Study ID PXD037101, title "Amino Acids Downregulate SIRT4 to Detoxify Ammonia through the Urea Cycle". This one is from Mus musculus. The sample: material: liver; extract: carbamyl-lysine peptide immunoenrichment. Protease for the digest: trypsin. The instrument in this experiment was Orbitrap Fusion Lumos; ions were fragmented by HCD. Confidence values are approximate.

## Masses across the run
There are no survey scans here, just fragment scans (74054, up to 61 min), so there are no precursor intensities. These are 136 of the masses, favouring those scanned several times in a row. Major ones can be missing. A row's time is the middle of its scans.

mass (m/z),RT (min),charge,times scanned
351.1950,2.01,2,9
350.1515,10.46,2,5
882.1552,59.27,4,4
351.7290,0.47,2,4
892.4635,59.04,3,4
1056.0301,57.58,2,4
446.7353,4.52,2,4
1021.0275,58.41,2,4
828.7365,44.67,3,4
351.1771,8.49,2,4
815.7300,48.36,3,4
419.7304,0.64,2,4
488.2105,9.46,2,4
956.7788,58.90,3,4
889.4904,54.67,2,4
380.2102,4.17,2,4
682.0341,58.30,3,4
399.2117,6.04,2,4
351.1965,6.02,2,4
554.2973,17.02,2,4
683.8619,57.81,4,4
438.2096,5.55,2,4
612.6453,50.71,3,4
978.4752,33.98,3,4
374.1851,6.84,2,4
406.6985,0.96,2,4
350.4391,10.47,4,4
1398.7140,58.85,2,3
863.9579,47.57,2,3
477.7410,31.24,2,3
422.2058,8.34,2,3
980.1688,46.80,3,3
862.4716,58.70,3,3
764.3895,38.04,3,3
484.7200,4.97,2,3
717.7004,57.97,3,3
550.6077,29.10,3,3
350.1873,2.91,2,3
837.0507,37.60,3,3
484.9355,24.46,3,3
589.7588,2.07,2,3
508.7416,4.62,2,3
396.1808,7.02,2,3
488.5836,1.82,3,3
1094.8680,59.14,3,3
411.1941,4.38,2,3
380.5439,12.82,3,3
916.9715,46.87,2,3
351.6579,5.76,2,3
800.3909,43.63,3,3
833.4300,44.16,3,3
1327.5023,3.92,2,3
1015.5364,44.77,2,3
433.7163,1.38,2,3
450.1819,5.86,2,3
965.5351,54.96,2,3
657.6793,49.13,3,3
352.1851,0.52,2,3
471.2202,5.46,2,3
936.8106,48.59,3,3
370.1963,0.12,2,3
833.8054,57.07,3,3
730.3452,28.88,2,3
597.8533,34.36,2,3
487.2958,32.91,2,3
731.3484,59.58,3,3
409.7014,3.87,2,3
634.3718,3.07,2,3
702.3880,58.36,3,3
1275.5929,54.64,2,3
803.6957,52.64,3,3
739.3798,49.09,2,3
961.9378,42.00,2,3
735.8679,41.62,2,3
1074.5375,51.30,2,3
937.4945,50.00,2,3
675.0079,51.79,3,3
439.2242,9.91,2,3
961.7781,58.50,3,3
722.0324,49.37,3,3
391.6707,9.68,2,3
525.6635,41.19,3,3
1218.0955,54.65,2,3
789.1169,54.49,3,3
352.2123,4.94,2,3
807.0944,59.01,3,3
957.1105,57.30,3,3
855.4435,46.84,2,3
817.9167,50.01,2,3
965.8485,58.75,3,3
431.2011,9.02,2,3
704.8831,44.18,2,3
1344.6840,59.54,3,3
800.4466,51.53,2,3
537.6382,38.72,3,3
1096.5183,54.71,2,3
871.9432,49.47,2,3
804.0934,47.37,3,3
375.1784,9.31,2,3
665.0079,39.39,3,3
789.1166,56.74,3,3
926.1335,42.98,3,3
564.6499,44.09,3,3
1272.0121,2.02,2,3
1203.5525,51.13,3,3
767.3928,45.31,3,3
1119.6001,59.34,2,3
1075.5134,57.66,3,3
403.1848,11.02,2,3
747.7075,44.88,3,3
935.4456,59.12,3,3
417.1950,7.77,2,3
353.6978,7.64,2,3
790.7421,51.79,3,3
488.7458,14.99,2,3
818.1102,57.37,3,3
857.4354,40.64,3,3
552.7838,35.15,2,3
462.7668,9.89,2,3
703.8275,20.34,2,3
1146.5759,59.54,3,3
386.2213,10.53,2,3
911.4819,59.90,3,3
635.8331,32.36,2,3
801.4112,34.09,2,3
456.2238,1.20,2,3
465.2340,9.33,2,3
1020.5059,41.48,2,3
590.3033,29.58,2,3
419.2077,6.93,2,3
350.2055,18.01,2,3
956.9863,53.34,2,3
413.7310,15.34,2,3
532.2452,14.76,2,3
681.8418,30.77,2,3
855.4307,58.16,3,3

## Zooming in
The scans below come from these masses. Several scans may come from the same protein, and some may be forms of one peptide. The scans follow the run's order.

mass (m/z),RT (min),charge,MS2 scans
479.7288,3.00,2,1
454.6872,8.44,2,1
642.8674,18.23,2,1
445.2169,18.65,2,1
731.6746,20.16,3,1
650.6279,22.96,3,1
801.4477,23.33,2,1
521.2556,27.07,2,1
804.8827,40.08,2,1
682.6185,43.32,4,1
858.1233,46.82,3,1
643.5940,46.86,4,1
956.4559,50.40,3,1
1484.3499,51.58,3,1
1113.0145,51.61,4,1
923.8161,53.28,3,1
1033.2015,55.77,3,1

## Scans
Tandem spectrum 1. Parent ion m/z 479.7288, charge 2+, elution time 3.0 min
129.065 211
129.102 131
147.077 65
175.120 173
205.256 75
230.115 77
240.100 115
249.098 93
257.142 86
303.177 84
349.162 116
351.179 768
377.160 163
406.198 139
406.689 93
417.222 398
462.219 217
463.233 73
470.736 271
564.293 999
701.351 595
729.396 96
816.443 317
Assigned peaks:
175.120: y1 +R
303.177: y2 +Q
417.222: y3 +N
564.293: y4 +F
701.351: y5 +H
351.179: y5++
240.100: b2-H2O
377.160: b3-H2O
230.115: a2
What it could be:
- EQHFNQR (confidence 99%)

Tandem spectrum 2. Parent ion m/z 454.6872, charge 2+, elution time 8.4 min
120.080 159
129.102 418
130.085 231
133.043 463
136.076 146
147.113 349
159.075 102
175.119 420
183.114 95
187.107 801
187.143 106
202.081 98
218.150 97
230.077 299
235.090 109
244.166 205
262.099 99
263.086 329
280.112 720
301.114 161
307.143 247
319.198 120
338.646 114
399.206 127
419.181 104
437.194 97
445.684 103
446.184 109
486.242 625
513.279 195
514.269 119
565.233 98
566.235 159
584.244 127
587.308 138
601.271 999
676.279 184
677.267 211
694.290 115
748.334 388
Assigned peaks:
175.119: y1 +R
399.206: y3 +SH
486.242: y4 +S
601.271: y5 +D
748.334: y6 +F
584.244: y5-NH3
133.043: a1
280.112: a2
445.684: parent-H2O++
120.080: imm(F)
446.184: parent-H2O++ isotope
What it could be:
- C(cam)FDSSHR (confidence 98%)

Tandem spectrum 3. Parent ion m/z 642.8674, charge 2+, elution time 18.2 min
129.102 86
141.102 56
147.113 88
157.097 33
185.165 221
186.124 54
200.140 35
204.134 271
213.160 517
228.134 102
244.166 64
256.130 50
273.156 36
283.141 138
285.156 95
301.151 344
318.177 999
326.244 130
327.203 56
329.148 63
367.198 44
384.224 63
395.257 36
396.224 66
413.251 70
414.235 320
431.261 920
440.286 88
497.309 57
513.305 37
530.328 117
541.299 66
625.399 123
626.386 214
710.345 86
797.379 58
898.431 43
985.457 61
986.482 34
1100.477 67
Assigned peaks:
147.113: y1 +K
129.102: y1-H2O
What it could be:
- (cam)-TNPNAIKTIQK (confidence 10%)
- TNPNAIK(cam)TIQK (confidence 10%)
- TNPNAIKTIQK(cam) (confidence 5%)
The peaks do not settle the modification site.

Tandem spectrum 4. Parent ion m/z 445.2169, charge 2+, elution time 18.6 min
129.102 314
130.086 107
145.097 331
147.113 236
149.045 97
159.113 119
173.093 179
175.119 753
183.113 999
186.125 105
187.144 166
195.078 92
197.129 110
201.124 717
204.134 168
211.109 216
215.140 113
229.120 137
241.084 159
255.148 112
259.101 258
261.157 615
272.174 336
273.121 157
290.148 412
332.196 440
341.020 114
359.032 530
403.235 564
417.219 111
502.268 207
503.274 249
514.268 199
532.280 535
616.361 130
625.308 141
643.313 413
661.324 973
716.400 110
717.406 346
Assigned peaks:
175.119: y1 +R
290.148: y2 +D
403.235: y3 +I
532.280: y4 +E
661.324: y5 +E
229.120: b2 +EV
273.121: y2-NH3
514.268: y4-H2O
643.313: y5-H2O
211.109: b2-H2O
201.124: a2
What it could be:
- EVEEIDR (confidence 99%)

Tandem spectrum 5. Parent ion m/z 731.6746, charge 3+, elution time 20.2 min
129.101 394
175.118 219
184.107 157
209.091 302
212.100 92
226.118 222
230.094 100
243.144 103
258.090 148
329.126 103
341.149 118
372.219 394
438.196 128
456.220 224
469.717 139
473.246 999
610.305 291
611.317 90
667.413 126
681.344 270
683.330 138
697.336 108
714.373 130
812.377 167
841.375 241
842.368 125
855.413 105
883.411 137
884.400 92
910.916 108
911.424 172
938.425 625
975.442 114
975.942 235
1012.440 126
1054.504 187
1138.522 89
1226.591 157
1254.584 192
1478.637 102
Assigned peaks:
175.118: y1 +R
473.246: y4 +PNS
610.305: y5 +H
681.344: y6 +A
841.375: y7 +C(cam)
938.425: y8 +P
469.717: y8++
1138.522: y10 +AE
1478.637: y13 +PQD
910.916: y15++ +WR
975.442: y16++ +E
243.144: b2 +NK
714.373: b5 +EWR
1054.504: b8 +PQD
1254.584: b10 +AE
456.220: y4-NH3
226.118: b2-NH3
697.336: b5-NH3
1226.591: a10
230.094: internal PC(cam)-CO
258.090: internal PC(cam)
329.126: internal PC(cam)A
911.424: y15++ isotope
975.942: y16++ isotope
What it could be:
- NKEWRPQDAEPC(cam)AHPNSR with an M+1 precursor (confidence 98%)

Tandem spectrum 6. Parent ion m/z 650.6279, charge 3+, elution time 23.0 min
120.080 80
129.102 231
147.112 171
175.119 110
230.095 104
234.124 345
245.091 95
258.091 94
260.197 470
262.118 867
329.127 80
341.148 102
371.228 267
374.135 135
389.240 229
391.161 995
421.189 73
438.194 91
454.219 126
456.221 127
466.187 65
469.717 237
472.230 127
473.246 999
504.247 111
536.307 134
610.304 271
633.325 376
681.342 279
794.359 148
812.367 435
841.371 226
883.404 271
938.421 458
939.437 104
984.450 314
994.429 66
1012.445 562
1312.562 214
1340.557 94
Assigned peaks:
175.119: y1 +R
473.246: y4 +PNS
610.304: y5 +H
681.342: y6 +A
841.371: y7 +C(cam)
421.189: y7++
938.421: y8 +P
469.717: y8++
472.230: b3 +EWR
812.367: b6 +PQD
883.404: b7 +A
1012.445: b8 +E
1340.557: b11 +PC(cam)A
456.221: y4-NH3
454.219: b3-H2O
794.359: b6-H2O
994.429: b8-H2O
984.450: a8
1312.562: a11
230.095: internal PC(cam)-CO
258.091: internal PC(cam)
329.127: internal PC(cam)A
341.148: internal PQD
466.187: internal PC(cam)AH
What it could be:
- EWRPQDAEPC(cam)AHPNSR (confidence 99%)

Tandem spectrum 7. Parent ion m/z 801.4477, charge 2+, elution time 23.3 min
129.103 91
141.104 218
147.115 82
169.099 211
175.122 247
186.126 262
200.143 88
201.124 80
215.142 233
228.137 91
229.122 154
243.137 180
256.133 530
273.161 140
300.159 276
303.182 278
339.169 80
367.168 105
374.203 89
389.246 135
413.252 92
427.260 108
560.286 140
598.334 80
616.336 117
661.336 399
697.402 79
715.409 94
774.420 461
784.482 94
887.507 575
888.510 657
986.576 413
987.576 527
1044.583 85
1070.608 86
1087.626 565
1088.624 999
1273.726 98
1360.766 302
Assigned peaks:
175.122: y1 +R
303.182: y2 +Q
560.286: y4 +QE
661.336: y5 +T
774.420: y6 +I
887.507: y7 +I
986.576: y8 +V
1087.626: y9 +T
300.159: b2 +(cam)-IE
616.336: b5 +SKT
715.409: b6 +V
1070.608: y9-NH3
697.402: b6-H2O
What it could be:
- (cam)-IESKTVIITQEQR (confidence 35%)
- IESK(cam)TVIITQEQR (confidence 35%)
The peaks do not settle the modification site.

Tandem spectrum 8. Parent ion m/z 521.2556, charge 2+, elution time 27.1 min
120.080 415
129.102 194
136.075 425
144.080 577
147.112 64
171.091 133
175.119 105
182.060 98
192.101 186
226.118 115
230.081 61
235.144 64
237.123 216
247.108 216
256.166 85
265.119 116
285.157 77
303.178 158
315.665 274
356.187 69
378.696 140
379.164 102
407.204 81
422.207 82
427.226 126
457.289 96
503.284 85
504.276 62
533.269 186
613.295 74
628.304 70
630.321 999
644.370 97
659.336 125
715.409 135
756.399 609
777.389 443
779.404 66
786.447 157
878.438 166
Assigned peaks:
175.119: y1 +R
303.178: y2 +Q
533.269: y4 +TE
630.321: y5 +P
315.665: y5++
777.389: y6 +F
878.438: y7 +T
265.119: b2 +YT
613.295: y5-NH3
247.108: b2-H2O
237.123: a2
120.080: imm(F)
136.075: imm(Y)
What it could be:
- YTFPTEQR (confidence 99%)

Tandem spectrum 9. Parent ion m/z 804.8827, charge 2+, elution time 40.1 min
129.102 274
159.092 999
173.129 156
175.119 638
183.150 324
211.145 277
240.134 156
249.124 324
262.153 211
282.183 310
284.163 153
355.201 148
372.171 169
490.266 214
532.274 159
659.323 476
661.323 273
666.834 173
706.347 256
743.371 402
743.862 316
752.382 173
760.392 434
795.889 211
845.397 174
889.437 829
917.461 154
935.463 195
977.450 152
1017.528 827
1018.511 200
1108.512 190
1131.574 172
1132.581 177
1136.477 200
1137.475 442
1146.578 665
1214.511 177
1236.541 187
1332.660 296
Compared with scan 4, the neutral mass is about 719.33 Da heavier. Shared peaks include scan 4's y1, y4 and y5.
Assigned peaks:
175.119: y1 +R
532.274: y4 +EID
661.323: y5 +E
760.392: y6 +V
889.437: y7 +E
1017.528: y8 +K
1146.578: y9 +E
1332.660: y10 +W
666.834: y10++
743.371: y6-NH3
249.124: a2
795.889: parent-H2O++
159.092: imm(W)
What it could be:
- EFWEKEVEEIDR (confidence 99%)

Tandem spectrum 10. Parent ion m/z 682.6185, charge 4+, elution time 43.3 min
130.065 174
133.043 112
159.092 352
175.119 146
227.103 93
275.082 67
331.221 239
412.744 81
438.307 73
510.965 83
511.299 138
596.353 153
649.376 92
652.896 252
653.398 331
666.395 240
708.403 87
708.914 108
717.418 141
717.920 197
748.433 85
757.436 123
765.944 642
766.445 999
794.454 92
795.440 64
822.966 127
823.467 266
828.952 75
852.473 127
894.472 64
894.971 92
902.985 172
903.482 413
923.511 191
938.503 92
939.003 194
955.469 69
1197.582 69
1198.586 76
Assigned peaks:
175.119: y1 +R
331.221: y2 +R
596.353: y10++
652.896: y11++ +L
717.418: y12++ +E
765.944: y13++ +P
510.965: y13+++
822.966: y14++ +N
902.985: y15++ +C(cam)
938.503: y16++ +A
438.307: b4
666.395: b6 +NN
852.473: b7 +W
923.511: b8 +A
1197.582: b10 +C(cam)N
757.436: y13-NH3++
894.472: y15-NH3++
227.103: internal PE
275.082: internal C(cam)N
133.043: imm(C(cam))
159.092: imm(W)
511.299: y13+++ isotope
653.398: y11++ isotope
717.920: y12++ isotope
766.445: y13++ isotope
894.971: y15-NH3++ isotope
939.003: y16++ isotope
1198.586: b10 isotope
What it could be:
- KPLVNNWAC(cam)NPELTLIAHLPDRR (confidence 99%)

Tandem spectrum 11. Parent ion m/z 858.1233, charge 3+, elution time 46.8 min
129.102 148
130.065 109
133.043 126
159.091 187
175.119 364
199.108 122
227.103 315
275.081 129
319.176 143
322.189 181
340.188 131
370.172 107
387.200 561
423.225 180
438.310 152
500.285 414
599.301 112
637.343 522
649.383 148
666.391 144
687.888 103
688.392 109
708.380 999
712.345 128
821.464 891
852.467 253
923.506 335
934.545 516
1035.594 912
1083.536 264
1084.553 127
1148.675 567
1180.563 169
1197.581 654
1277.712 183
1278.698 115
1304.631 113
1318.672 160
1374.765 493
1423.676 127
Assigned peaks:
175.119: y1 +R
387.200: y3 +PD
500.285: y4 +L
637.343: y5 +H
319.176: y5++
708.380: y6 +A
821.464: y7 +I
934.545: y8 +L
1035.594: y9 +T
1148.675: y10 +L
1277.712: y11 +E
1374.765: y12 +P
687.888: y12++
438.310: b4
666.391: b6 +NN
852.467: b7 +W
923.506: b8 +A
1083.536: b9 +C(cam)
1197.581: b10 +N
599.301: b10++
1423.676: b12 +PE
712.345: b12++
370.172: y3-NH3
1180.563: b10-NH3
1084.553: b19-NH3++
199.108: internal PE-CO
227.103: internal PE
275.081: internal C(cam)N
322.189: internal IAH
340.188: internal PEL
133.043: imm(C(cam))
159.091: imm(W)
688.392: y12++ isotope
What it could be:
- KPLVNNWAC(cam)NPELTLIAHLPDR with an M+1 precursor (confidence 99%)

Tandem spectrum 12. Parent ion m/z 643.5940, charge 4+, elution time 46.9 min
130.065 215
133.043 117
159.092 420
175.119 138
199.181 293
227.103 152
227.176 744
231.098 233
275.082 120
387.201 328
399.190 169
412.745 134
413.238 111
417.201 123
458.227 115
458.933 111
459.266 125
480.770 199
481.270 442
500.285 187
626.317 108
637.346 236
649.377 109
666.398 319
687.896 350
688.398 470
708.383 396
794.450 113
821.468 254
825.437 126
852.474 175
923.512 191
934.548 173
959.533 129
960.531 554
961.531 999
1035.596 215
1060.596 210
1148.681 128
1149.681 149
Against scan 10, this peptide measures about 156.10 Da lighter. Shared peaks include that scan's b6, b7, b8 and y1. Moved by the same mass, divided by the ion's charge: scan 10's y13++ to 687.896 (y12++ here), y13+++ to 458.933 (y12+++ here).
Assigned peaks:
175.119: y1 +R
387.201: y3 +PD
500.285: y4 +L
637.346: y5 +H
708.383: y6 +A
821.468: y7 +I
934.548: y8 +L
1035.596: y9 +T
1148.681: y10 +L
687.896: y12++ +PE
458.933: y12+++
666.398: b6
852.474: b7 +W
923.512: b8 +A
459.266: y8-NH3++
649.377: b6-NH3
133.043: imm(C(cam))
159.092: imm(W)
688.398: y12++ isotope
1149.681: y10 isotope
What it could be:
- KPLVNNWAC(cam)NPELTLIAHLPDR (confidence 99%)

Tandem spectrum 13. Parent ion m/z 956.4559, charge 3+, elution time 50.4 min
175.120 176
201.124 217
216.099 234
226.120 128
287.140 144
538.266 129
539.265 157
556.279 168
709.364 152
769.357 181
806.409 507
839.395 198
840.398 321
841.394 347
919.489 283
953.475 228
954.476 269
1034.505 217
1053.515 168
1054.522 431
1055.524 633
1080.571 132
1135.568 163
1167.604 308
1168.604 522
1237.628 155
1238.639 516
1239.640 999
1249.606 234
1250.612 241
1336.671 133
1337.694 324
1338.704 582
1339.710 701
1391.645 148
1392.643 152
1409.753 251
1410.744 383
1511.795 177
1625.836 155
Assigned peaks:
175.120: y1 +R
709.364: y5
806.409: y6 +P
919.489: y7 +L
1034.505: y8 +D
1135.568: y9 +T
1249.606: y10 +N
1391.645: b11
287.140: y2-NH3
201.124: a2
1250.612: y10 isotope
1392.643: b11 isotope
What it could be:
- EVEEIDRYLEDQVNTDLPYEIER (confidence 90%)

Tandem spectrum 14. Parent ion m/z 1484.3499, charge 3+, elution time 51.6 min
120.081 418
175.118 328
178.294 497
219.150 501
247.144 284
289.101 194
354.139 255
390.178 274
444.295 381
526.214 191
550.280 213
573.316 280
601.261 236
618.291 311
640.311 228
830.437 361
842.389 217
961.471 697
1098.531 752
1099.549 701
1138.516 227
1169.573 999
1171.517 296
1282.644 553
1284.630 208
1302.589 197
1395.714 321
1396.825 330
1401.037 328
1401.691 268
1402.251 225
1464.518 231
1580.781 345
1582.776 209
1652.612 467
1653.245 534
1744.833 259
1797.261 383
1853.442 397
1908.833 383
Assigned peaks:
175.118: y1 +R
444.295: y4 +GVI
830.437: y7 +QEE
961.471: y8 +M
1098.531: y9 +H
1169.573: y10 +A
1282.644: y11 +L
1395.714: y12 +L
247.144: b2 +FV
618.291: b6
601.261: b6-NH3
842.389: b8-NH3
219.150: a2
640.311: internal PEYIH
120.081: imm(F)
What it could be:
- FVEGNAQLC(cam)QPEYIHIC(cam)DGSEEEYGQLLAHMQEEGVIR with an M+2 precursor (confidence 85%)

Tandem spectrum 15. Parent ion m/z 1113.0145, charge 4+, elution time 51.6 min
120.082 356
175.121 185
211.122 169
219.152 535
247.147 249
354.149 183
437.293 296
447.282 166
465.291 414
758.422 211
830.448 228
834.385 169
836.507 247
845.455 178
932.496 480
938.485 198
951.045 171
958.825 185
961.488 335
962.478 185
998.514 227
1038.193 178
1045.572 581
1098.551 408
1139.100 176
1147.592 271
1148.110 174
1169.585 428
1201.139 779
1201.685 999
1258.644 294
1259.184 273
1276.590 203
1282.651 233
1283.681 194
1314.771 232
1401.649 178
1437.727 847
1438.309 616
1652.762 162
Assigned peaks:
175.121: y1 +R
830.448: y7
961.488: y8 +M
1098.551: y9 +H
1169.585: y10 +A
1401.649: y36+++
247.147: b2 +FV
219.152: a2
120.082: imm(F)
What it could be:
- FVEGNAQLC(cam)QPEYIHIC(cam)DGSEEEYGQLLAHMQEEGVIR (confidence 60%)

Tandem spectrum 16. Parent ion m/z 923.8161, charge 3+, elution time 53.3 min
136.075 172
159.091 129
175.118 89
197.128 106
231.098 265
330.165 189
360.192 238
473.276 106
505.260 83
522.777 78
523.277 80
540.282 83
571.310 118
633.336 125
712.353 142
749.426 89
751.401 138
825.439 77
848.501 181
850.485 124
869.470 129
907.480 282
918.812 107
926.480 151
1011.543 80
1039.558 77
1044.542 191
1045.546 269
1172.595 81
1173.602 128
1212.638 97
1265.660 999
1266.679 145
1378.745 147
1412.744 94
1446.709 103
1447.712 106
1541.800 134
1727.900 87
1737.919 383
Assigned peaks:
175.118: y1 +R
505.260: y5
751.401: y7 +FV
907.480: y9 +GV
1044.542: y10 +H
522.777: y10++
1172.595: y11 +Q
749.426: b7
848.501: b8 +V
1011.543: b9 +Y
473.276: internal PLVY
136.075: imm(Y)
159.091: imm(W)
523.277: y10++ isotope
What it could be:
- RPEGVPLVYEALSWQHGVFVGAAMR (confidence 90%)

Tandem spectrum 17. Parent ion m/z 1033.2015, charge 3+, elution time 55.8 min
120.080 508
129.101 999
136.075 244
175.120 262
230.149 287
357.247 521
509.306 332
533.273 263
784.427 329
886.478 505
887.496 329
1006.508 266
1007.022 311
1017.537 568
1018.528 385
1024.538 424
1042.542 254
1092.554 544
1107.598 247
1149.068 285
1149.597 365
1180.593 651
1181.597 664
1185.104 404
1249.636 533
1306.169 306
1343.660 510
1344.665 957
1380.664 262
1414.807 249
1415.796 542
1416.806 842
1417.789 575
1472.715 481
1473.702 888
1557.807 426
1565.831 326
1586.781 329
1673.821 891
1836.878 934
Assigned peaks:
357.247: y3 +PLK
784.427: y7
1107.598: y10 +HSV
1565.831: y13 +K(cam)C(cam)L
1006.508: y17++
1092.554: y19++ +GD
129.101: y1-H2O
1149.068: b21-NH3++
120.080: imm(F)
What it could be:
- MGISVLEALGDGEFIK(cam)C(cam)LHSVGC(cam)PLPLK (confidence 40%)

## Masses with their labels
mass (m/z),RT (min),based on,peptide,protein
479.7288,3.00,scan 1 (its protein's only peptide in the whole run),EQHFNQR,Cmtr1 (rests on one peptide)
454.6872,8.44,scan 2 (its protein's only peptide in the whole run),C(cam)FDSSHR,Enpp3 (rests on one peptide)
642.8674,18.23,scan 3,(cam)-TNPNAIKTIQK (only a guess),"Pck1, if the peptide is right"
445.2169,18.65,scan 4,EVEEIDR,Pck1
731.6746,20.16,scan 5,NKEWRPQDAEPC(cam)AHPNSR with an M+1 precursor,Pck1
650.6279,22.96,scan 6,EWRPQDAEPC(cam)AHPNSR,Pck1
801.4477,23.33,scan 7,(cam)-IESKTVIITQEQR (only a guess),"Pck1, if the peptide is right"
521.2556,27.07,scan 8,YTFPTEQR,Gda
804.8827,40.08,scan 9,EFWEKEVEEIDR,Pck1
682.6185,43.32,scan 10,KPLVNNWAC(cam)NPELTLIAHLPDRR,Pck1
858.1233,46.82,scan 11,KPLVNNWAC(cam)NPELTLIAHLPDR with an M+1 precursor,Pck1
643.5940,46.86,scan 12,KPLVNNWAC(cam)NPELTLIAHLPDR,Pck1
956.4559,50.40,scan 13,EVEEIDRYLEDQVNTDLPYEIER,Pck1
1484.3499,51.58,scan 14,FVEGNAQLC(cam)QPEYIHIC(cam)DGSEEEYGQLLAHMQEEGVIR with an M+2 precursor,Pck1
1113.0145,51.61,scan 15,FVEGNAQLC(cam)QPEYIHIC(cam)DGSEEEYGQLLAHMQEEGVIR (uncertain),"Pck1, if the peptide is right"
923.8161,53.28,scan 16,RPEGVPLVYEALSWQHGVFVGAAMR,Pck1
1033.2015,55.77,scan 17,MGISVLEALGDGEFIK(cam)C(cam)LHSVGC(cam)PLPLK (only a guess),"Pck1, if the peptide is right"

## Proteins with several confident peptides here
- Scans 4, 5, 6, 9, 10, 11, 12, 13, 14 and 16: 9 peptides of Phosphoenolpyruvate carboxykinase, cytosolic [GTP] (Pck1, Q9Z2V4). These scans cover residues 30-67, 204-226, 388-405, 437-461 and 583-610 of its 622 residues. Scans 3, 7, 15 and 17 may belong here too.